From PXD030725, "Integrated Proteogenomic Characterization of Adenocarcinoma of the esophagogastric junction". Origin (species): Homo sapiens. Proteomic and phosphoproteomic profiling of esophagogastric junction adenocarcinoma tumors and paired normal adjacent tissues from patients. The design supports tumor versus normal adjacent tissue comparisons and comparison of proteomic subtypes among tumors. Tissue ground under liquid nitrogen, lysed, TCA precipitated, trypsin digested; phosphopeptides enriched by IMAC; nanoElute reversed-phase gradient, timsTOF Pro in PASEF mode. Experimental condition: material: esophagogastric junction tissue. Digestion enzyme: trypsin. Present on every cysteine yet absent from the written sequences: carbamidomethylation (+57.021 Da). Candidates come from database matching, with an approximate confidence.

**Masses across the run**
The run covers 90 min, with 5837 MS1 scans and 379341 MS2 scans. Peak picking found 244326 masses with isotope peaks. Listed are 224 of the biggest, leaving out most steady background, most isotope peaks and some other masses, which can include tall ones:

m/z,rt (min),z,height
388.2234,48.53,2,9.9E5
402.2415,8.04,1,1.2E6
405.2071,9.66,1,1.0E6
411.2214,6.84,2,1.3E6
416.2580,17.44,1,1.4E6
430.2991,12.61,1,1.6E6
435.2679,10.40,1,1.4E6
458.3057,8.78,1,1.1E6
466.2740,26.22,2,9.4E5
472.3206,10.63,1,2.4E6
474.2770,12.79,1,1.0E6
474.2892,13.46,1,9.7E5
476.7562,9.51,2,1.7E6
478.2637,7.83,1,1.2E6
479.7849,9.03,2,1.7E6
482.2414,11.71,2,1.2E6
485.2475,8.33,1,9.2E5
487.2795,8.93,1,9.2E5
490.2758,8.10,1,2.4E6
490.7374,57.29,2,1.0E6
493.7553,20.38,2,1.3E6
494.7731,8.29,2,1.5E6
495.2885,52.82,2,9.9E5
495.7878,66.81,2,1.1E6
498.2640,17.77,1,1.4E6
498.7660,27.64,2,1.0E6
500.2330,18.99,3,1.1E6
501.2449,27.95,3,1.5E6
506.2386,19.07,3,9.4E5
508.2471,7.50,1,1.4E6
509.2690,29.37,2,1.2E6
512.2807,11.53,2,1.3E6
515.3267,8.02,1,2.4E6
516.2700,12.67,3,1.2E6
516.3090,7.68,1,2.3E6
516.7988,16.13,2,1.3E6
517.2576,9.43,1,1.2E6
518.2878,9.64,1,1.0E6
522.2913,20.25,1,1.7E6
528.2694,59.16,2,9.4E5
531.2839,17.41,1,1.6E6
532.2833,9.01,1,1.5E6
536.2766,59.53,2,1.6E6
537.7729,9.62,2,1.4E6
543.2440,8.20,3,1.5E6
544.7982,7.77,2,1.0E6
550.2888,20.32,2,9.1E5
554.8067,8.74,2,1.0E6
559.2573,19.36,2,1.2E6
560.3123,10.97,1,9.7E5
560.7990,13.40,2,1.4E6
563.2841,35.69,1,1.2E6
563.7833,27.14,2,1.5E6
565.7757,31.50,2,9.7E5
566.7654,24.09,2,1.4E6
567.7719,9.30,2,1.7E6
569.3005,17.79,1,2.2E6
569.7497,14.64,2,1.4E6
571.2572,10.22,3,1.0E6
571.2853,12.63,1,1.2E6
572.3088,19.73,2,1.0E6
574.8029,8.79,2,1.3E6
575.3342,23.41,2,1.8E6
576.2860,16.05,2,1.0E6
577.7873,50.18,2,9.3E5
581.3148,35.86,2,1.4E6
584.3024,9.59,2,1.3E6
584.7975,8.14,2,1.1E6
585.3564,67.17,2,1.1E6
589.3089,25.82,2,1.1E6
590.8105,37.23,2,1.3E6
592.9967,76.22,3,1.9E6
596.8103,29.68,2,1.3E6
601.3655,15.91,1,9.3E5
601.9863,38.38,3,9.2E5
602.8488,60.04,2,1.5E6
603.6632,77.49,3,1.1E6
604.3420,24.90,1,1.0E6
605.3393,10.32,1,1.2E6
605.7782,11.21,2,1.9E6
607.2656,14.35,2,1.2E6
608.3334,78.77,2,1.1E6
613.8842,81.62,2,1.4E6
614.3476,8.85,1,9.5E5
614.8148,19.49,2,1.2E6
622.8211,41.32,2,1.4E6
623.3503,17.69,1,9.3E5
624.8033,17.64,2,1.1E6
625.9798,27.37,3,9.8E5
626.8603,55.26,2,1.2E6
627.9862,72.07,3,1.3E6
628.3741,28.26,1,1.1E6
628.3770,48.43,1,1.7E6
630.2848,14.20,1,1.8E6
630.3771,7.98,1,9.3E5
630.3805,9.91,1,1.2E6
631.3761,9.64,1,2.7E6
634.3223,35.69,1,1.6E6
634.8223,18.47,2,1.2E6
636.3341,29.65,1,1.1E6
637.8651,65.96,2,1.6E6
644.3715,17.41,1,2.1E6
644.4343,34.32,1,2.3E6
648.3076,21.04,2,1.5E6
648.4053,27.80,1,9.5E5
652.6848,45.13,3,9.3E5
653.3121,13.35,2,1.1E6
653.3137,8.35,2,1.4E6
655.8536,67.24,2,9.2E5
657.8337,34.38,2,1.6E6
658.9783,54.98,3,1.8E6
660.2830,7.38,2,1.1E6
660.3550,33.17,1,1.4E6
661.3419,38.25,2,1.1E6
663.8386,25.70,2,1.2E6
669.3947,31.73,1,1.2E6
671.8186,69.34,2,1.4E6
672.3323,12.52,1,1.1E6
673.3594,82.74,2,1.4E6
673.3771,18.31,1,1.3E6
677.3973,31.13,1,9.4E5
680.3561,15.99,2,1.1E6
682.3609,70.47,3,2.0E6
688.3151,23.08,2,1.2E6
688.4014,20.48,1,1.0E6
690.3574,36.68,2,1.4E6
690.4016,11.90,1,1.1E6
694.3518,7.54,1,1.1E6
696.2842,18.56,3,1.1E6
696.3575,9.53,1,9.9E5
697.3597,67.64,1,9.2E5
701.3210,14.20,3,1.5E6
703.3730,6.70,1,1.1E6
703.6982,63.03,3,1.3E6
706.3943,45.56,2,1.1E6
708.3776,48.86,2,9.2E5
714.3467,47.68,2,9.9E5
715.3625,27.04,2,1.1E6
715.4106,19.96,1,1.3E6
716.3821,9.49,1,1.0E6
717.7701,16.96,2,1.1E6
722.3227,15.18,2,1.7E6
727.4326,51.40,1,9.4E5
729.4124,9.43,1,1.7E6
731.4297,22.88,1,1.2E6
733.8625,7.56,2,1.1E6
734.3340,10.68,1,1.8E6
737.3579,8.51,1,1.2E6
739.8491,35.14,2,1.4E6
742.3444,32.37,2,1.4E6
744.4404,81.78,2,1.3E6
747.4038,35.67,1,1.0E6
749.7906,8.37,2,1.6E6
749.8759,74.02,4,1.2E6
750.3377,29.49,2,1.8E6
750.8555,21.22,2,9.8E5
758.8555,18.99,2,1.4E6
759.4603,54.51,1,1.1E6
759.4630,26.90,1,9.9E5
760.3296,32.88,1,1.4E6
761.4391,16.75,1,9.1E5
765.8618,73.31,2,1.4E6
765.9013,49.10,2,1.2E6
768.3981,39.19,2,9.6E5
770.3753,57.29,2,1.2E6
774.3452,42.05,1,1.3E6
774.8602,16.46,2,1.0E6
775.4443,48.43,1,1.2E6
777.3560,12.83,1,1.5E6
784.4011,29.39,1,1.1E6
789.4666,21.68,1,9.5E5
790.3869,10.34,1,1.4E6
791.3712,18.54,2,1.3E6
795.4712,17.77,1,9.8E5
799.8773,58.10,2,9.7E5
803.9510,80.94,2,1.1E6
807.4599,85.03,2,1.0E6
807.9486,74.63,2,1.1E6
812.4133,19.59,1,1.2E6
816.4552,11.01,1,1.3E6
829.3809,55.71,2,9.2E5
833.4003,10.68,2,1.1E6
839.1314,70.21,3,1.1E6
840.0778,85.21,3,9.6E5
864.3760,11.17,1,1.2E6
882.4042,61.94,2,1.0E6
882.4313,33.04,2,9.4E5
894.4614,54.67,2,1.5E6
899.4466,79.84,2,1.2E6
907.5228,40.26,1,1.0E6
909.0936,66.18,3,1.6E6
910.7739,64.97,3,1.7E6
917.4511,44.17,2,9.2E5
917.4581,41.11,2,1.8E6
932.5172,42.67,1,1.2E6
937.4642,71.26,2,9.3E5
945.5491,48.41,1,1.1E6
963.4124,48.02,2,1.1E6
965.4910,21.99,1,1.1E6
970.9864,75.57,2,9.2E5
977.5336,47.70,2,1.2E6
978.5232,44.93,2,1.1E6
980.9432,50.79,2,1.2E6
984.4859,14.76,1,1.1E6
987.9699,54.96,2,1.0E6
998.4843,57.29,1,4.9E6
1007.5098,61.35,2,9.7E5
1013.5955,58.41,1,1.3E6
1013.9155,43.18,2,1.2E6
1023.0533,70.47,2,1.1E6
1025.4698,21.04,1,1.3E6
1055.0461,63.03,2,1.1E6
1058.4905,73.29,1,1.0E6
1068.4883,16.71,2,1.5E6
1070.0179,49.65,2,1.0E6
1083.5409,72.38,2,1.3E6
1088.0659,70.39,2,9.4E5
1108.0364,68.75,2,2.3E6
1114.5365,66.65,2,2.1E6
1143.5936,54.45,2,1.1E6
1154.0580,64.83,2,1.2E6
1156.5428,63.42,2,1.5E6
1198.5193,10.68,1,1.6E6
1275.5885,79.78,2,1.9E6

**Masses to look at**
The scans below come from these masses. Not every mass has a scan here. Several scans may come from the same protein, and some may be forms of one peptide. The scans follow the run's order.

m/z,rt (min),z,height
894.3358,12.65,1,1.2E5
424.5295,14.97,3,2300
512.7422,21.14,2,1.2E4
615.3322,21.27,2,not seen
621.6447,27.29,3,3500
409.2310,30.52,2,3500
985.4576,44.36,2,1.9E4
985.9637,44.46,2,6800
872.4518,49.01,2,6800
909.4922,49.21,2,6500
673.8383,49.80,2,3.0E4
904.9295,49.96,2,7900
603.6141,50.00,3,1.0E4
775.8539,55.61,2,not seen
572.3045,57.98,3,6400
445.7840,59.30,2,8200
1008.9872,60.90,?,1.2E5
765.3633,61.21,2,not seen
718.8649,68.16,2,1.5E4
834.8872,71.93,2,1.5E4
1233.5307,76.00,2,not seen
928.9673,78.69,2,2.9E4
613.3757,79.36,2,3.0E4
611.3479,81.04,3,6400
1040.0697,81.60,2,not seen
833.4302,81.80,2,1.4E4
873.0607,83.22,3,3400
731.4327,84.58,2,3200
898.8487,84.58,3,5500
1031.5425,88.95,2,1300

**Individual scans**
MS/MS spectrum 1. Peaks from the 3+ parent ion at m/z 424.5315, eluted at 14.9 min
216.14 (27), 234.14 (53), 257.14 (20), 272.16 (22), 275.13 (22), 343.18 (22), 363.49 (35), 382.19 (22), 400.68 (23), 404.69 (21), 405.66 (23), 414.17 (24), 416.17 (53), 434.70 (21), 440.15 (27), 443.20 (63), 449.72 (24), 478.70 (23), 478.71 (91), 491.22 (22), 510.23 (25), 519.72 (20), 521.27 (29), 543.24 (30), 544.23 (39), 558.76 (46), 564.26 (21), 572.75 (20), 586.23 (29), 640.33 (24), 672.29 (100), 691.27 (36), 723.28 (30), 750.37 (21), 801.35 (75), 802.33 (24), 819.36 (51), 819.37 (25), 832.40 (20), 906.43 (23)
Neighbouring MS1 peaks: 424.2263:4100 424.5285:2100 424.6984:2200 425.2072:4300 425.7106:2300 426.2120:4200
Rank 1: ALMHFGEHDSK
Assignment confidence: high
Also possible: -
Interpreted peaks:
- y6, 672.29
- y8^2, 478.71
- y7-18, 801.35
- y2, 234.14
- int. MHF, 416.17
- y7, 819.36
- y9^2, 544.23
- y2-18, 216.14
- y7-17, 802.33
- int. LMH, 382.19
- b9^2, 519.72

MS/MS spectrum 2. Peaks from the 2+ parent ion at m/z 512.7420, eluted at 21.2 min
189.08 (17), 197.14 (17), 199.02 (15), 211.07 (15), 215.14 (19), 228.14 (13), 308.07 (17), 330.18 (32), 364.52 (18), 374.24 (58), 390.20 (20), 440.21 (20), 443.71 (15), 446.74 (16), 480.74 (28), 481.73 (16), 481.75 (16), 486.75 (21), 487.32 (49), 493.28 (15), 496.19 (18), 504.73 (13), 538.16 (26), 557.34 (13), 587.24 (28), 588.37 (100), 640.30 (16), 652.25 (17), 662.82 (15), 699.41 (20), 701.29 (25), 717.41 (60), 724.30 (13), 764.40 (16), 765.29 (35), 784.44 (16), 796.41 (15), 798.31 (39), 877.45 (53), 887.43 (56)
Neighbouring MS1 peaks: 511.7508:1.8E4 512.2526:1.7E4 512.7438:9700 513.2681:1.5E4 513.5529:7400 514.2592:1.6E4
Rank 1: M[+15.9949]CETLNLK
Assignment confidence: high
Also possible: -
Interpreted peaks:
- y5, 588.37
- y6, 717.41
- y7, 877.45
- y4, 487.32
- b6, 765.29
- b4, 538.16
- b6-64, 701.29
- y6-18, 699.41
- int. TL, 215.14
- b2, 308.07
- int. LN, 228.14

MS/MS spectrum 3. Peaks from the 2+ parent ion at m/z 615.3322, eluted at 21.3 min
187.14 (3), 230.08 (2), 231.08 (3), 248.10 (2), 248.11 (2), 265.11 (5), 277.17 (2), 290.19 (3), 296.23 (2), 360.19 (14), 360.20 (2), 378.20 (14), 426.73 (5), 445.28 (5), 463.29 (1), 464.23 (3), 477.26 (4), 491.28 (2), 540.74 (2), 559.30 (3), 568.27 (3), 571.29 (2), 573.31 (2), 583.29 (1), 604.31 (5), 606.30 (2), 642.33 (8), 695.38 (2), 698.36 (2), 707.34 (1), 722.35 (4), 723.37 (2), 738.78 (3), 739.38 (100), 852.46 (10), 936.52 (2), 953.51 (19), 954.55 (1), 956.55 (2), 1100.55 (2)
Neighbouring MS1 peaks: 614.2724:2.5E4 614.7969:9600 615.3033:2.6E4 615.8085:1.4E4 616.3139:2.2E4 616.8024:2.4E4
Rank 1: LYTLPASHATR
Assignment confidence: high
Also possible: -
Interpreted peaks:
- y7, 739.38
- y9, 953.51
- b3-18, 360.19
- b3, 378.20
- y8, 852.46
- y6, 642.33
- int. YT, 265.11
- y8^2, 426.73
- y9^2, 477.26
- y7-17, 722.35
- y5, 571.29
- b4, 491.28
- a4, 463.29

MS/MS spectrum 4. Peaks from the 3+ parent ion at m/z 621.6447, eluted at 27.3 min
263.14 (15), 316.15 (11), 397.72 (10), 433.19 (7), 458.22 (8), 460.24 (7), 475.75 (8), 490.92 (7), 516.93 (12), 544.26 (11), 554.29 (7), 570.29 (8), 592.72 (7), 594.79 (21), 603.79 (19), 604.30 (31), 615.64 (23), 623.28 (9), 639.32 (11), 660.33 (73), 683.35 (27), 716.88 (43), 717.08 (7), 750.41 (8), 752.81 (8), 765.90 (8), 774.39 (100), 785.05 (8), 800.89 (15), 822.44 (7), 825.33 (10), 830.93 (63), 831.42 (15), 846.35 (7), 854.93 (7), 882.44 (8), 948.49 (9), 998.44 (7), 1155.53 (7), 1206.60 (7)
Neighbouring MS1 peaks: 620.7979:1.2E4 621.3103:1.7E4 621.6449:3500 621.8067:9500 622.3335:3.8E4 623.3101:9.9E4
Rank 1: SDIDLLEEHKHEIER
Assignment confidence: high
Also possible: -
Interpreted peaks:
- y12^2, 774.39
- y10^2, 660.33
- y13^2, 830.93
- y11^2, 716.88
- y5, 683.35
- parent-18^3, 615.64
- y9-18^2, 594.79
- y9^2, 603.79
- b6-18, 639.32
- b5, 544.26
- b3, 316.15
- y6-17^2, 397.72
- y7, 948.49
- y13^3, 554.29
- y9, 1206.60

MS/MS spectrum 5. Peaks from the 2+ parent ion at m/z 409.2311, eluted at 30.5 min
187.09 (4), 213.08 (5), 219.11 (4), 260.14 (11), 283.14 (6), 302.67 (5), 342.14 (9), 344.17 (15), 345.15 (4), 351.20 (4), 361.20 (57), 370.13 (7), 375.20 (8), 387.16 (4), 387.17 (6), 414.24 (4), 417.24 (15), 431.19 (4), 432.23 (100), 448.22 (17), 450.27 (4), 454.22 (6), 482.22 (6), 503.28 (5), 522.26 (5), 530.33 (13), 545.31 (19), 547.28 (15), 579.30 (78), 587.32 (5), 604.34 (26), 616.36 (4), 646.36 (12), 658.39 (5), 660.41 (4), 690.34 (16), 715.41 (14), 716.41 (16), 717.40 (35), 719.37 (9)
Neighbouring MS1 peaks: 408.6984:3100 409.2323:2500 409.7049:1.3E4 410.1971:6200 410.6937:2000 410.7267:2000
Rank 1: TWLVGNK
Assignment confidence: fairly high
Also possible: -
Interpreted peaks:
- y6, 716.41
- y4, 417.24
- y5, 530.33
- a2, 260.14

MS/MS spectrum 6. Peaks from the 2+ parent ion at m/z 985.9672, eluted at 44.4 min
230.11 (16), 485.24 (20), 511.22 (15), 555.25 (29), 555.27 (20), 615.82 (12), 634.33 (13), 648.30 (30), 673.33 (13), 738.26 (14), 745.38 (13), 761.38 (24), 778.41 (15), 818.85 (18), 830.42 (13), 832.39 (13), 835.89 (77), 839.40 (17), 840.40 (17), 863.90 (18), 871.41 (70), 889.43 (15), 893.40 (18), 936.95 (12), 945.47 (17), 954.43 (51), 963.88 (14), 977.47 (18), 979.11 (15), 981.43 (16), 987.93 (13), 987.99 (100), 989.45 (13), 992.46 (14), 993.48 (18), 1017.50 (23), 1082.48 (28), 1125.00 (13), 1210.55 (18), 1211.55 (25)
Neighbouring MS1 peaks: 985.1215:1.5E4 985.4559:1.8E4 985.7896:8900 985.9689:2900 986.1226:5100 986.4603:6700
Rank 1: TQAPSYLQQN[+0.9840]GVQNYMK
Assignment confidence: fairly high
Also possible: TQAPSYLQQNGVQ[+0.9840]NYMK, very low
Too few site-determining ions to place the modification firmly.
Interpreted peaks (top candidate):
- y14^2, 835.89
- y15^2, 871.41
- y8, 954.43
- b6, 648.30
- y9, 1082.48
- y10 isotope, 1211.55
- b7, 761.38
- b9, 1017.50
- b5, 485.24
- y4, 555.27
- y10, 1210.55
- parent-17^2, 977.47
- y7 isotope, 840.40
- y7, 839.40
- b2, 230.11
- b8, 889.43

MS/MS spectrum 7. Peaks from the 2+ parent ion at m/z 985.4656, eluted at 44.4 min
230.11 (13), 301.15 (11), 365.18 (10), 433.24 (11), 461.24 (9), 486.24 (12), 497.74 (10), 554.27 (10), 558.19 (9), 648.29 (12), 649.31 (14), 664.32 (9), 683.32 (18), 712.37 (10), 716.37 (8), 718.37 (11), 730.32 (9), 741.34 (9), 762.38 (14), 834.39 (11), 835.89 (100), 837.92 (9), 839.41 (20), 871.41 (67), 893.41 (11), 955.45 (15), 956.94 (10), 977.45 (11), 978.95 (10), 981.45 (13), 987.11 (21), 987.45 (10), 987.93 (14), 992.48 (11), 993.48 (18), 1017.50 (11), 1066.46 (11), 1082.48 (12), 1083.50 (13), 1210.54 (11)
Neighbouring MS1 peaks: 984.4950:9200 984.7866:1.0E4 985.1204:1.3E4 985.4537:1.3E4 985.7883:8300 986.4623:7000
Compared with scan 6, this peptide measures about 1.00 Da lighter. Shared peaks include scan 6's b2, b6, b9 and y7.
Rank 1: TQAPSYLQQNGVQNYMK
Assignment confidence: fairly high
Also possible: -
Interpreted peaks:
- y7, 839.41
- y5, 683.32
- b2, 230.11
- b6, 648.29
- b9, 1017.50
- b3, 301.15

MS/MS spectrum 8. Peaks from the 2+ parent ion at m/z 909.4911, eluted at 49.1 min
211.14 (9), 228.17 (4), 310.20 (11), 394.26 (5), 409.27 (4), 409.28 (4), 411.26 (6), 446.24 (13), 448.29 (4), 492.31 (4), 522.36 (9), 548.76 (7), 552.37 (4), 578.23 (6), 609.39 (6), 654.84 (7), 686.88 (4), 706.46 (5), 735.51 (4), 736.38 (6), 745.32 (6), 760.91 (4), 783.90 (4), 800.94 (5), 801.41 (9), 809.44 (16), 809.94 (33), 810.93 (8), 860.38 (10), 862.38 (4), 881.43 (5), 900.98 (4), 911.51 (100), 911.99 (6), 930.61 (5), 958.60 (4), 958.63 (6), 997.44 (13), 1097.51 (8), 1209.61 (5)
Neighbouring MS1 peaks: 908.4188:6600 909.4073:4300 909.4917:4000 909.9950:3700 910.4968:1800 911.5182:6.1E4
Rank 1: SLPLVVIVHGNQDNNAK
Assignment confidence: high
Also possible: -
Interpreted peaks:
- y15^2, 809.44
- y9, 997.44
- y4, 446.24
- y8, 860.38
- y10^2, 548.76
- y12^2, 654.84
- b4, 411.26
- b6, 609.39
- b15^2, 800.94
- a9, 930.61
- y11, 1209.61
- b9, 958.60
- b13^2, 686.88
- y14^2, 760.91
- b5-18, 492.31
- parent-17^2, 900.98

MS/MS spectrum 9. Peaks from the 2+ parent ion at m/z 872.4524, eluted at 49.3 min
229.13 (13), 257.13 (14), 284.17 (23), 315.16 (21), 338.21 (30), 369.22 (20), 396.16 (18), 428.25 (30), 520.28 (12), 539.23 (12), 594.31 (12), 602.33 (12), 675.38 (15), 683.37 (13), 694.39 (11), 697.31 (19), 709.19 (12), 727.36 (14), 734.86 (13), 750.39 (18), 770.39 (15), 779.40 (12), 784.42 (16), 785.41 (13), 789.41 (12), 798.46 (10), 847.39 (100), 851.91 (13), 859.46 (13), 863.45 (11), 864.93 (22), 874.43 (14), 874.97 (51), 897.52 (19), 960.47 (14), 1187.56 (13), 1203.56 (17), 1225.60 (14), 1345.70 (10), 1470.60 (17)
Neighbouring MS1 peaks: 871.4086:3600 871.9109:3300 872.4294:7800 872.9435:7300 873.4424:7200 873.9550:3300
Rank 1: SVQLLDQIPSYDTHK
Assignment confidence: high
Also possible: -
Interpreted peaks:
- y7, 847.39
- b4, 428.25
- y2, 284.17
- b3, 315.16
- b8, 897.52
- y10, 1203.56
- b7, 784.42
- y13-18^2, 770.39
- y8, 960.47
- y13^2, 779.40
- parent-18^2, 863.45

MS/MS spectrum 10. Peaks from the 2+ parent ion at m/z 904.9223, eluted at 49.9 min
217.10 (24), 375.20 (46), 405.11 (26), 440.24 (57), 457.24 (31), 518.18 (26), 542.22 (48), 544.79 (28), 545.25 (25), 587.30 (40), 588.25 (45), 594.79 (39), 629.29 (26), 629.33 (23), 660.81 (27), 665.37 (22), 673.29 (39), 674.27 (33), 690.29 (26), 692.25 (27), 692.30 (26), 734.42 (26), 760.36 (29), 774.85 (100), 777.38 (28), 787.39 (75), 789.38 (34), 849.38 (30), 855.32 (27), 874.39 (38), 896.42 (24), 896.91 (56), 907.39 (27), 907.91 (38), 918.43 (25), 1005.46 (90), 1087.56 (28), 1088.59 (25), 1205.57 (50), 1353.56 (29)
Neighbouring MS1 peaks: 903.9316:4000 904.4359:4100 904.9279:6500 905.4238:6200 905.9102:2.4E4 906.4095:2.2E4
Rank 1: IFNDNSLSMEAFQHR
Assignment confidence: high
Also possible: -
Interpreted peaks:
- y13^2, 774.85
- y8, 1005.46
- y6, 787.39
- y3, 440.24
- y10, 1205.57
- b3, 375.20
- y4, 587.30
- b6-18, 673.29
- y10-17^2, 594.79
- b8-17, 874.39
- b6-17, 674.27
- y7, 918.43
- parent-17^2, 896.42

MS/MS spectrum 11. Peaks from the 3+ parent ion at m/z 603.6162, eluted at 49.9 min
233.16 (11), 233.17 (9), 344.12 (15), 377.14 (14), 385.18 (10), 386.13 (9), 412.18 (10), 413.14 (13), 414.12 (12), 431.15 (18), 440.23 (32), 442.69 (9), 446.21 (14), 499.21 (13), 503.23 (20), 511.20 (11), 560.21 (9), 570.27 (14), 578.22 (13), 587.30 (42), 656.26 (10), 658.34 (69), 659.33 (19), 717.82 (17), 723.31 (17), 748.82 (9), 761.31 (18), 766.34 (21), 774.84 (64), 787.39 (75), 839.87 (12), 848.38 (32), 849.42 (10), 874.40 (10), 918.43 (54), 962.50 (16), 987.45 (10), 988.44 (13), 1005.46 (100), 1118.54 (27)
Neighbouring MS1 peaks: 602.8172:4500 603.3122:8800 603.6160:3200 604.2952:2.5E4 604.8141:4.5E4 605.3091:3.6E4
Same neutral mass as scan 10, in a different charge state and at about the same time. Recurring here: scan 10's y3, y4, y6, y7, y8 and y13^2.
Rank 1: IFNDNSLSMEAFQHR
Assignment confidence: high
Also possible: -
Interpreted peaks:
- y8, 1005.46
- y6, 787.39
- y5, 658.34
- y13^2, 774.84
- y7, 918.43
- y4, 587.30
- y3, 440.23
- y14^2, 848.38
- y9, 1118.54
- y13-17^2, 766.34
- y8^2, 503.23
- int. NDNS, 431.15
- y12^2, 717.82
- int. NDN, 344.12
- y4-17, 570.27
- y8-17, 988.44
- y14-17^2, 839.87
- y8-18, 987.45
- b8-17, 874.40
- a2, 233.17

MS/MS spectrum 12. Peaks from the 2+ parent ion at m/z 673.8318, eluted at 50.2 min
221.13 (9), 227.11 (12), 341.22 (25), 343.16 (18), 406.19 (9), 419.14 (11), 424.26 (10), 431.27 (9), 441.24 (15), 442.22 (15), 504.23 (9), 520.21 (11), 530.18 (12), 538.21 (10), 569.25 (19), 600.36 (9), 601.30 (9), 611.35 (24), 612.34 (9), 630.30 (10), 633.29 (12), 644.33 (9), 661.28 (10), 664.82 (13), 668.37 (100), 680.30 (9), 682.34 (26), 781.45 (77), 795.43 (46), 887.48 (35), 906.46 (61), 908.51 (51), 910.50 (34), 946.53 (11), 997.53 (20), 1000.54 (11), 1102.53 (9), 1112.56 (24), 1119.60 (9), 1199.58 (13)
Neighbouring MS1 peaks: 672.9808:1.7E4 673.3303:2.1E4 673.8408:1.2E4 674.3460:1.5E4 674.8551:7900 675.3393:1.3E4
Rank 1: FSDSEIGGITIAH
Assignment confidence: high
Also possible: -
Interpreted peaks:
- y7, 668.37
- y8, 781.45
- y9, 910.50
- int. IGGI, 341.22
- y6, 611.35
- y11, 1112.56
- y10, 997.53
- y4, 441.24
- parent-18^2, 664.82
- y12, 1199.58
- y2, 227.11
- int. SDSE, 419.14
- b6-18, 661.28
- b11-18, 1102.53

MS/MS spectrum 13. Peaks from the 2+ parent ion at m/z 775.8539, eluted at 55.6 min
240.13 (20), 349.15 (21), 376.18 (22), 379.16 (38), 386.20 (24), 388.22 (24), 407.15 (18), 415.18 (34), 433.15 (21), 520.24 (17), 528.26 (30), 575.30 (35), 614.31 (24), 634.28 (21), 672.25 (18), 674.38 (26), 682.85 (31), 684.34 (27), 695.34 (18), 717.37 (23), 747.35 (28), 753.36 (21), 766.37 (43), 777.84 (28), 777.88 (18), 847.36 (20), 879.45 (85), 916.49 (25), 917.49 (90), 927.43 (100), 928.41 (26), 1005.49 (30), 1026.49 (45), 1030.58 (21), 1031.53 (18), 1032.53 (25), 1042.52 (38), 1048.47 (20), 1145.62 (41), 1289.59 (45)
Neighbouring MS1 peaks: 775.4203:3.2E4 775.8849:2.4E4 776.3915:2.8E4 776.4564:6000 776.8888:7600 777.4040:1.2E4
Rank 1: FNSCYLDEYIAR
Assignment confidence: fairly high
Also possible: -
Interpreted peaks:
- y7, 879.45
- y10, 1289.59
- y6, 766.37
- y8, 1042.52
- b3, 349.15
- b5, 672.25
Looks chimeric with: DAGYGGLSLSIEGPSK/2 at m/z 775.89, with y4 388.22, b4 407.15, y7 717.37, y9 917.49, y10 1030.58

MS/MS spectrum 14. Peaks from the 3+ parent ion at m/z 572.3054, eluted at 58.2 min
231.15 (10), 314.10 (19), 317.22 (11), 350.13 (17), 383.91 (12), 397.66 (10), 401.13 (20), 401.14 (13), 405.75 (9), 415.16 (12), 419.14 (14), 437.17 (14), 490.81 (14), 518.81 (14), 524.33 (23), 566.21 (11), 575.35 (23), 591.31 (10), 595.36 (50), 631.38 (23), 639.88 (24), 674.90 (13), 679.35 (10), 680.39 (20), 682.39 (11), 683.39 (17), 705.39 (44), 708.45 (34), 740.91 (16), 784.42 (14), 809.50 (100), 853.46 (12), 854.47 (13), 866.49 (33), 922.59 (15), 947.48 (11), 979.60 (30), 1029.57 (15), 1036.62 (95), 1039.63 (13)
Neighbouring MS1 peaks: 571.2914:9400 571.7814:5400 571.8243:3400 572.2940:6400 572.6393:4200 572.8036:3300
Relative to scan 12, the neutral mass is about 368.25 Da heavier. Shifted by that mass: that scan's y2 to 595.36 (y5 here), y4 to 809.50 (y7 here), y6 to 979.60 (y9 here), y7 to 1036.62 (y10 here).
Rank 1: FSDSEIGGITIAHVIR
Assignment confidence: high
Also possible: -
Interpreted peaks:
- y7, 809.50
- y10, 1036.62
- y5, 595.36
- y6, 708.45
- y9, 979.60
- y12^2, 639.88
- y12-17^2, 631.38
- y4, 524.33
- y11^2, 575.35
- b3, 350.13
- y13^2, 683.39
- y14^2, 740.91
- y8, 922.59
- y10^2, 518.81
- y15^2, 784.42
- b4, 437.17
- int. SDSE, 419.14
- b5, 566.21

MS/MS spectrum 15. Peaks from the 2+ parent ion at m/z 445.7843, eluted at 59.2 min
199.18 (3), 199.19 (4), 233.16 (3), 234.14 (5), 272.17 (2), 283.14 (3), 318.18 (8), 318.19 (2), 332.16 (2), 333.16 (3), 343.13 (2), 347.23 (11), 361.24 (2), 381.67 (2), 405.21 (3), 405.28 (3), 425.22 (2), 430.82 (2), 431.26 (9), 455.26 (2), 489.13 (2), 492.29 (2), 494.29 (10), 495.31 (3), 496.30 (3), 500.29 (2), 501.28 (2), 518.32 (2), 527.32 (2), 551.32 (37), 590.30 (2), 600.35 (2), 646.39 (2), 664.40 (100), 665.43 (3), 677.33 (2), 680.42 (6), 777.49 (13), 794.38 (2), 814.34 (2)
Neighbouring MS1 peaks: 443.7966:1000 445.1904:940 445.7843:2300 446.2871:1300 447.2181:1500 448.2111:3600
Rank 1: LIIGFISK
Assignment confidence: high
Also possible: -
Interpreted peaks:
- y6, 664.40
- y5, 551.32
- y7, 777.49
- y3, 347.23
- y4, 494.29
- int. IIGF, 431.26
- int. IGF, 318.18
- y2, 234.14
- int. GFIS, 405.21
- a2, 199.18
- y6-18, 646.39

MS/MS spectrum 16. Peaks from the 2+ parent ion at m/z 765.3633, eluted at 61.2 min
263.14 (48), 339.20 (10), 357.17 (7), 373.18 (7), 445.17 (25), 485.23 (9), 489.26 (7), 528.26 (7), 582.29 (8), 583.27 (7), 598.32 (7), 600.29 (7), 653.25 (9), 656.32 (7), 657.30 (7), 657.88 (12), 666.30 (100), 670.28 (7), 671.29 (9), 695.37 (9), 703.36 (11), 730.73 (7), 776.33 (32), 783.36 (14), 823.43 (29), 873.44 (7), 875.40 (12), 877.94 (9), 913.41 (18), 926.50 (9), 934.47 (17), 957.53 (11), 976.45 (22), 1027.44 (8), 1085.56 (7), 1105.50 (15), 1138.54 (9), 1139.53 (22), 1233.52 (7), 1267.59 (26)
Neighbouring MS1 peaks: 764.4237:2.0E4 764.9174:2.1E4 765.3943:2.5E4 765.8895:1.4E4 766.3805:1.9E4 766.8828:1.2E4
Rank 1: GQDGSPQIENIQPF
Assignment confidence: fairly high
Also possible: -
Interpreted peaks:
- y2, 263.14
- b12, 1267.59
- b5, 445.17
- b11, 1139.53
- b8, 783.36
- int. PQI, 339.20
- int. PQIENI, 695.37
- b7-17, 653.25
- int. QIEN, 485.23
- int. PQIEN, 582.29
- b7, 670.28
- y3-18, 373.18
- y9, 1085.56

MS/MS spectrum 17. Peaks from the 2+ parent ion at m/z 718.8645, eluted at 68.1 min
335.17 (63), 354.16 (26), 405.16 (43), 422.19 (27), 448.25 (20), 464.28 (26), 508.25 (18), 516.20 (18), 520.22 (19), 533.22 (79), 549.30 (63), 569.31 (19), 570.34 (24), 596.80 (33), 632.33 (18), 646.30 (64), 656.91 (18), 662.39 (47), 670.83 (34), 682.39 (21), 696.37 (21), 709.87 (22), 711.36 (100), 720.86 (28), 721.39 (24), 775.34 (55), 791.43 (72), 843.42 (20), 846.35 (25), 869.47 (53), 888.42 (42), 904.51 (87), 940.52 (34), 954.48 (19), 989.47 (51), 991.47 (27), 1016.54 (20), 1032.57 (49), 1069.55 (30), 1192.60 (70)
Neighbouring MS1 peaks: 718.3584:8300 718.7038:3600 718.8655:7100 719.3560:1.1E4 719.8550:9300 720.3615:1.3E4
Rank 1: PFCQLEITLMGK
Assignment confidence: high
Also possible: -
Interpreted peaks:
- y8, 904.51
- b4, 533.22
- y7, 791.43
- y10, 1192.60
- b5, 646.30
- y5, 549.30
- y3, 335.17
- b6, 775.34
- b8, 989.47
- y9, 1032.57
- y6, 662.39
- b3, 405.16
- b7, 888.42
- y10^2, 596.80
- y4, 448.25

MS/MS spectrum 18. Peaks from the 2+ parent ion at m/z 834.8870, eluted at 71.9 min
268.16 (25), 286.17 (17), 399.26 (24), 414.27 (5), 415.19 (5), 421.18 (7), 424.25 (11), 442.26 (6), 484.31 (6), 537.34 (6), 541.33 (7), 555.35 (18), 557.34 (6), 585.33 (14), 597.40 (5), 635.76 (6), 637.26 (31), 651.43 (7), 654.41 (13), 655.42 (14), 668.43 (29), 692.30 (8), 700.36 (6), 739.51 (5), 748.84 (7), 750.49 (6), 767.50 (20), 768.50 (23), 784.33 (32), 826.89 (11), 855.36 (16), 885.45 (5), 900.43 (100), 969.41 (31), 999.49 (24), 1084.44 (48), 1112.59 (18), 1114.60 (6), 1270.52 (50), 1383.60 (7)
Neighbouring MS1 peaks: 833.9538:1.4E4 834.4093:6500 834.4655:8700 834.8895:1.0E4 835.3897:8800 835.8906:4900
Rank 1: ATILWDNAFSEMDR
Assignment confidence: high
Also possible: -
Interpreted peaks:
- y10, 1270.52
- y9, 1084.44
- y6, 784.33
- y8, 969.41
- y5, 637.26
- b3-18, 268.16
- b4, 399.26
- b3, 286.17
- y7, 855.36
- b5, 585.33
- y11^2, 692.30
- y12^2, 748.84
- y11, 1383.60
- y3, 421.18
- a5, 557.34
- y10^2, 635.76
- b6, 700.36
- b8, 885.45
Looks chimeric with: GIISALLVPPETEEAK/2 at m/z 833.97, with b6 555.35, b7 668.43, b8 767.50, y8 900.43, y9 999.49, y10 1112.59

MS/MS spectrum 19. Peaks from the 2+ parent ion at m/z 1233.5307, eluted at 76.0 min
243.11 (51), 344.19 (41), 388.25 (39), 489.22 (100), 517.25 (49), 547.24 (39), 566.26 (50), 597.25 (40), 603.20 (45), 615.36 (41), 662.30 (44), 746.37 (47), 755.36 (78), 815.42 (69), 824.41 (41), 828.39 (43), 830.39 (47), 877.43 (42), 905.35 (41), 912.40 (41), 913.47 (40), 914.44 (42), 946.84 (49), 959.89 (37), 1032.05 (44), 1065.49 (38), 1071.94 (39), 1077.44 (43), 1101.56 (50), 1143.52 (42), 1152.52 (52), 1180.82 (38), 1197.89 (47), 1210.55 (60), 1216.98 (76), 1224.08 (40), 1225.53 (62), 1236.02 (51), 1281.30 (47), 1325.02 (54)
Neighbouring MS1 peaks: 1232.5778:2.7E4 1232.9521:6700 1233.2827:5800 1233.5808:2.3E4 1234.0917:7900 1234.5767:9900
Rank 1: INSMAAMQSLYAFDEEETEMR
Assignment confidence: low
Also possible: -
Interpreted peaks:
- b11, 1210.55
- b5, 517.25
- y7-18, 905.35

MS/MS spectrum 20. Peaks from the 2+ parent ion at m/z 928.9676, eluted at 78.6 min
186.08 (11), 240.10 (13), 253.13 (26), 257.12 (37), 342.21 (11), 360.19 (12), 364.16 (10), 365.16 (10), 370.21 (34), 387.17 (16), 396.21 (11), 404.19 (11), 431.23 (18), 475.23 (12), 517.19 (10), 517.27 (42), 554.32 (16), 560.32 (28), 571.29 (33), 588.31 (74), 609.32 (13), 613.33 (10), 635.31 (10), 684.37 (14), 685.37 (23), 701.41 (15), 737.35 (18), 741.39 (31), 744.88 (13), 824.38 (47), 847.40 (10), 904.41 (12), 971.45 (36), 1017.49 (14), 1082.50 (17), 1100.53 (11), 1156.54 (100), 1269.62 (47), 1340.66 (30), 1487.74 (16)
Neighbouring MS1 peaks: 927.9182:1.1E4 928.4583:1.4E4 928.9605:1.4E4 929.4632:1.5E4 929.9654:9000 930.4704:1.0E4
Rank 1: NAALFALGQFSENLQPH
Assignment confidence: high
Also possible: -
Interpreted peaks:
- y10, 1156.54
- b6, 588.31
- y11, 1269.62
- y7, 824.38
- b5, 517.27
- y8, 971.45
- b4, 370.21
- b6-17, 571.29
- b8-17, 741.39
- y12, 1340.66
- a6, 560.32
- y2, 253.13
- y6, 737.35
- y9-17, 1082.50
- y13, 1487.74
- b7-17, 684.37
- b3-17, 240.10
- b2, 186.08
- y3-17, 364.16
- y11^2, 635.31

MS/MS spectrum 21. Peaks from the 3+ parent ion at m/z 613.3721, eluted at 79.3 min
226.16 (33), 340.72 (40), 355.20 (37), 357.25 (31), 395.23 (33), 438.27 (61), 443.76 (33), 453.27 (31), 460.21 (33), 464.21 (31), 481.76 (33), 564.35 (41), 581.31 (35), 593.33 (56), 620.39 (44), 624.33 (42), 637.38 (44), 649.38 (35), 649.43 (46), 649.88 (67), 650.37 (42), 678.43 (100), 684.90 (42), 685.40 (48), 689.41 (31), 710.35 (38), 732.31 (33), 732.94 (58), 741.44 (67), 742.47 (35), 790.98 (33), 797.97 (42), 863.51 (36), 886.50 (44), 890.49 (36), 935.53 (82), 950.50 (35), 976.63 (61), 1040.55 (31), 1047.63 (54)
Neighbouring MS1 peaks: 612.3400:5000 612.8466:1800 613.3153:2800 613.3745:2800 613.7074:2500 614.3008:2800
Rank 1: KPEPQVLAALLHALPLK
Assignment confidence: high
Also possible: -
Interpreted peaks:
- y6, 678.43
- b14^2, 741.44
- int. PQVL, 438.27
- b14-17^2, 732.94
- b10, 1047.63
- b13^2 isotope, 685.40
- b13^2, 684.90
- b3, 355.20
- b8, 863.51
- y14^2, 742.47
- b12^2, 649.38
- b2, 226.16
- y3, 357.25

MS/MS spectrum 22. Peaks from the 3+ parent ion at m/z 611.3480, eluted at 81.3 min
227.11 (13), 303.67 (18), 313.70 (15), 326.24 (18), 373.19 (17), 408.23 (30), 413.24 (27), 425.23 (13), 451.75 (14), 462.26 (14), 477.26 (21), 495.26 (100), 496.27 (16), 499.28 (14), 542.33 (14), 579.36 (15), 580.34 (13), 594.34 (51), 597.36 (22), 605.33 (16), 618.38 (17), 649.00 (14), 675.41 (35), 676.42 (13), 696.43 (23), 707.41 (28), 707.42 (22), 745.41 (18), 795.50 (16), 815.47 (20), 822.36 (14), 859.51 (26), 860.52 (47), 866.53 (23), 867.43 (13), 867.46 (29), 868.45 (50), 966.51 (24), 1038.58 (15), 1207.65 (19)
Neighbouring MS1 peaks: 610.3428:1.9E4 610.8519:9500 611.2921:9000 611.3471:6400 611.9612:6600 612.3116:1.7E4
Rank 1: VAVLEILGAVCLVPGGHK
Assignment confidence: fairly high
Also possible: -
Interpreted peaks:
- y5, 495.26
- y6, 594.34
- y8, 867.46
- int. AVLE, 413.24
- y9, 966.51
- b9, 866.53
- y7, 707.42
- y12, 1207.65
- int. VCL, 373.19
- b8, 795.50

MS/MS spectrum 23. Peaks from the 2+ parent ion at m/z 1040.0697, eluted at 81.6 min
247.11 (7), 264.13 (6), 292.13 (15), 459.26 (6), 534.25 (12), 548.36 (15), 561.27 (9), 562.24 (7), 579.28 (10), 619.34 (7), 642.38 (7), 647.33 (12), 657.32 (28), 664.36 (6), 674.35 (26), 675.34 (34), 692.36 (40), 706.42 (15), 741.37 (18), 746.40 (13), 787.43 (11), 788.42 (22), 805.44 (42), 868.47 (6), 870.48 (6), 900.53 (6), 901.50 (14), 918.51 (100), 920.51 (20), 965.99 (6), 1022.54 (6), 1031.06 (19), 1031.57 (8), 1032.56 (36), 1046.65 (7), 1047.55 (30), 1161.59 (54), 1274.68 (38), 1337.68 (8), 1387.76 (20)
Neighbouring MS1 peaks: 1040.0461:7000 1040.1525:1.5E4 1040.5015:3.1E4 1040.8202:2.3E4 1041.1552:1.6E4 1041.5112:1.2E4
Rank 1: QYVTSLLLNEPDGTFLLR
Assignment confidence: fairly high
Also possible: -
Interpreted peaks:
- y8, 918.51
- b10, 1161.59
- b7, 805.44
- b6, 692.36
- y11, 1274.68
- b9, 1032.56
- b6-17, 675.34
- y9, 1047.55
- b6-18, 674.35
- b7-17, 788.42
- y12, 1387.76
- parent-18^2, 1031.06
- y6, 706.42
- y4, 548.36
- b2, 292.13
- b8-17, 901.50
- b7-18, 787.43
- b5, 579.28
- b5-18, 561.27
- b5-17, 562.24
- a6, 664.36
- a2, 264.13
- b8-18, 900.53

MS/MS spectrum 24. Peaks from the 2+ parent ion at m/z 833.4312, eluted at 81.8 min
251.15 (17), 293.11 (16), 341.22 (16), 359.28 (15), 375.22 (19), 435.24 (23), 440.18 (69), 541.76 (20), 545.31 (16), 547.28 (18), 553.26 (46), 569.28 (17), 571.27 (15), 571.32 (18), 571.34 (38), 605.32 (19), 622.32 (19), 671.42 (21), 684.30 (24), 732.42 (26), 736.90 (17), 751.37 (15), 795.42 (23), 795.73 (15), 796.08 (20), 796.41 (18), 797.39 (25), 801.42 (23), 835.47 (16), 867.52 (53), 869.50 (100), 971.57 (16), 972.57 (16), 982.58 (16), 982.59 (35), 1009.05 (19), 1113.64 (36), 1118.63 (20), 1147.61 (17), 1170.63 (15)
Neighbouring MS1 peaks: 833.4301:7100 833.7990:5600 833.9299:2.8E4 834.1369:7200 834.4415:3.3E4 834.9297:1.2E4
Rank 1: YEFLMLGIQPVIDK
Assignment confidence: fairly high
Also possible: -
Interpreted peaks:
- y8, 869.50
- b3, 440.18
- b4, 553.26
- y5, 571.34
- y10, 1113.64
- y9, 982.59
- b6, 797.39
- b5, 684.30
- y3, 375.22
- b2, 293.11

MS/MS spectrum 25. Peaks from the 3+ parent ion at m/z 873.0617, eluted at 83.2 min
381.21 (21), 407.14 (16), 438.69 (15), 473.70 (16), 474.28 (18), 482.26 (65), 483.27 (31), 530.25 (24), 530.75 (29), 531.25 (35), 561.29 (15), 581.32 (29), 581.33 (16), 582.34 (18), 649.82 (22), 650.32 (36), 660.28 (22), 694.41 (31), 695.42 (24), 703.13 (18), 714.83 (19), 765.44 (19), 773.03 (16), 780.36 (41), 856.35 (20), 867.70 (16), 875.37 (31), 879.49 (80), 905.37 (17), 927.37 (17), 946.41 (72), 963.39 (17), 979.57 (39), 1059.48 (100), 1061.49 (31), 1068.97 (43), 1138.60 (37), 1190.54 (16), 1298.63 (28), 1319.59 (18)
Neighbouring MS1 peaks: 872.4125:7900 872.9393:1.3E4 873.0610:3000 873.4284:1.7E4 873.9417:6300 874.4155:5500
Rank 1: RECNSVEALMECCVNALVTSFK
Assignment confidence: high
Also possible: -
Interpreted peaks:
- b9, 1059.48
- y8, 879.49
- b8, 946.41
- y4, 482.26
- y10, 1138.60
- b9^2 2nd isotope, 531.25
- b7, 875.37
- y6, 694.41
- b9^2 isotope, 530.75
- y11, 1298.63
- b9^2, 530.25
- b11^2, 660.28
- y11^2, 649.82
- y3, 381.21
- y7, 765.44
- b11, 1319.59
- b8^2, 473.70
- y5, 581.33
- b10, 1190.54
- y10-17^2, 561.29

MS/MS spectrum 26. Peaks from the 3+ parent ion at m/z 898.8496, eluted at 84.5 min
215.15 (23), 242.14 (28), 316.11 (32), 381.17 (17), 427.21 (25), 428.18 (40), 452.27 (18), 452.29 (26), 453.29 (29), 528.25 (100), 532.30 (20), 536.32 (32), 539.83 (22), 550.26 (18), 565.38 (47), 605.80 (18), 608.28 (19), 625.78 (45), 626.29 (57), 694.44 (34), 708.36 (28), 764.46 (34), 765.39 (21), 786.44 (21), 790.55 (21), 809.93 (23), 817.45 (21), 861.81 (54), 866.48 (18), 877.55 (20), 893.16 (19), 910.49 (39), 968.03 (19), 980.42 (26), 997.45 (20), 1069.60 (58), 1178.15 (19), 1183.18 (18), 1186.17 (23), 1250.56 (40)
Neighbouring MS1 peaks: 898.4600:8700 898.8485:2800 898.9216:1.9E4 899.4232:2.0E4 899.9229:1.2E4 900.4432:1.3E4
Rank 1: LPIQLQALSLPLVVIVHGNQDNNAK
Assignment confidence: fairly high
Also possible: -
Interpreted peaks:
- b5, 565.38
- b7, 764.46
- b4, 452.29
- y9-17, 980.42
- y22^2, 1186.17
- b8, 877.55
- y9, 997.45

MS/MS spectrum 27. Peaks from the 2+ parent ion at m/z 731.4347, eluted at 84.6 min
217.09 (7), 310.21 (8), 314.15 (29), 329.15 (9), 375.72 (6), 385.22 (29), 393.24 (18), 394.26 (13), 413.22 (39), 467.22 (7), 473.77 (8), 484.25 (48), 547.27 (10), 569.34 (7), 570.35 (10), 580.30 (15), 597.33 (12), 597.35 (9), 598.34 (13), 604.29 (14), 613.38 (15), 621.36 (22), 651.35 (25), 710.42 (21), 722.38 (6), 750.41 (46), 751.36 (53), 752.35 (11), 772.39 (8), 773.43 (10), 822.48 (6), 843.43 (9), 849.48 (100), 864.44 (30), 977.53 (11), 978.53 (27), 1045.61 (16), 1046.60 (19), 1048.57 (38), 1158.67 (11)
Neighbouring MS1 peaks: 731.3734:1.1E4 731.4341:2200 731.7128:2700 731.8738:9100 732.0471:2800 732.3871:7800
Rank 1: TDLHLAVVPVLTAL
Assignment confidence: high
Also possible: -
Interpreted peaks:
- b8, 849.48
- b7, 750.41
- b6, 651.35
- b12-18^2, 621.36
- b10 isotope, 1046.60
- b10, 1045.61
- b5, 580.30
- y6, 613.38
- b11, 1158.67
- b9^2, 473.77
- int. PVL, 310.21
- b4, 467.22

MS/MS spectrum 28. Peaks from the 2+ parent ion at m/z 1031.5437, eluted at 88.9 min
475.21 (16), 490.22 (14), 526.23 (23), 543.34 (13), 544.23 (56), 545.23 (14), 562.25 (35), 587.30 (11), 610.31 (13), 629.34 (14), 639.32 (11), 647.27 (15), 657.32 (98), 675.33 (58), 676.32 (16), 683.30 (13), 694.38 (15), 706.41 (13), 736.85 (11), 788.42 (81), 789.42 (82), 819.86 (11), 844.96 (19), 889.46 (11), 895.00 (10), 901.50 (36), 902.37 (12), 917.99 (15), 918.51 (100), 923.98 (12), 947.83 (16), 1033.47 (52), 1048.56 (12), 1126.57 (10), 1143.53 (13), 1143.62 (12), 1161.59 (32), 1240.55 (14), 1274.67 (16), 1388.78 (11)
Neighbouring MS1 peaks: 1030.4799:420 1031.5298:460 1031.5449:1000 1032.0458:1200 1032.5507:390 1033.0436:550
Relative to scan 23, the neutral mass is about 17.05 Da lighter. Recurring here: scan 23's y6, y8 and y11.
Rank 1: [-17.0265]-QYVTSLLLNEPDGTFLLR
Assignment confidence: fairly high
Also possible: -
Interpreted peaks:
- y8, 918.51
- b6-18, 657.32
- b7 isotope, 789.42
- b7, 788.42
- b6, 675.33
- b5-18, 544.23
- b8, 901.50
- b5, 562.25
- y10, 1161.59
- y15^2, 844.96
- y11, 1274.67
- b4, 475.21
- y12^2, 694.38
- y11-17^2, 629.34
- b5-17, 545.23
- y6, 706.41
- b10-18, 1126.57

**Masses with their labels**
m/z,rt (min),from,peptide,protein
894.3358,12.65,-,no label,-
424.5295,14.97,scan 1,ALMHFGEHDSK,DAAM2
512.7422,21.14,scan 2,M[+15.9949]CETLNLK,STAT6
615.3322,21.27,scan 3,LYTLPASHATR,TSC2
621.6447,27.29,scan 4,SDIDLLEEHKHEIER,DAAM2
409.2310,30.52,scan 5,TWLVGNK,TSC2
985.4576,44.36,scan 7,TQAPSYLQQNGVQNYMK,CUL5
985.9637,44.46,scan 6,TQAPSYLQQN[+0.9840]GVQNYMK (site uncertain),CUL5
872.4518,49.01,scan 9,SVQLLDQIPSYDTHK,TSC2
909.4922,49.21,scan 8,SLPLVVIVHGNQDNNAK,STAT6
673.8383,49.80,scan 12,FSDSEIGGITIAH,STAT6
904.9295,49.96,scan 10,IFNDNSLSMEAFQHR,STAT6
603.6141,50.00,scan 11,IFNDNSLSMEAFQHR,STAT6
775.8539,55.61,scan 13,FNSCYLDEYIAR,TSC2
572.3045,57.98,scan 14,FSDSEIGGITIAHVIR,STAT6
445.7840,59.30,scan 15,LIIGFISK,STAT6
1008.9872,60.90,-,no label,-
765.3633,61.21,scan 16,GQDGSPQIENIQPF,STAT6
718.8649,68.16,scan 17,PFCQLEITLMGK,CUL5
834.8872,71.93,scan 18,ATILWDNAFSEMDR,STAT6
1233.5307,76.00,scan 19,INSMAAMQSLYAFDEEETEMR (uncertain),"DAAM2, if the peptide is right"
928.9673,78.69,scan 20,NAALFALGQFSENLQPH,IPO4
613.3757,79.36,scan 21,KPEPQVLAALLHALPLK,IPO4
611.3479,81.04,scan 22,VAVLEILGAVCLVPGGHK,DAAM2 (or a close relative)
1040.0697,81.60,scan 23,QYVTSLLLNEPDGTFLLR,STAT6
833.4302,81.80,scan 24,YEFLMLGIQPVIDK,DAAM2 (or a close relative)
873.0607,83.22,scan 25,RECNSVEALMECCVNALVTSFK,CUL5
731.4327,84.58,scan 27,TDLHLAVVPVLTAL,TSC2
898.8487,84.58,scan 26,LPIQLQALSLPLVVIVHGNQDNNAK,STAT6
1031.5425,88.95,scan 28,[-17.0265]-QYVTSLLLNEPDGTFLLR,STAT6

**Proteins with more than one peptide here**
- Scans 1, 4, 22 and 24: 4 peptides of Disheveled-associated activator of morphogenesis 2 (DAAM2, Q86T65). These scans cover residues 217-234, 302-315, 724-738 and 941-951 of its 1068 residues. 2 of the peptides could also come from a close relative. Scan 19 may belong here too.
- Scans 2, 8, 10, 11, 12, 14, 15, 16, 18, 23, 26 and 28: 10 peptides of Signal transducer and activator of transcription 6 (STAT6, P42226). These scans cover residues 399-437, 451-458, 481-495 and 537-592 of its 847 residues.
- Scans 3, 5, 9, 13 and 27: 5 peptides of Tuberin (TSC2, P49815). These scans cover residues 186-197, 575-585, 760-773, 1059-1065 and 1530-1544 of its 1807 residues.
- Scans 6, 7, 17 and 25: 3 peptides of Cullin-5 (CUL5, Q93034). These scans cover residues 110-121, 216-232 and 253-274 of its 780 residues.
- Scans 20 and 21: 2 peptides of Importin-4 (IPO4, Q8TEX9). These scans cover residues 412-428 and 976-992 of its 1081 residues.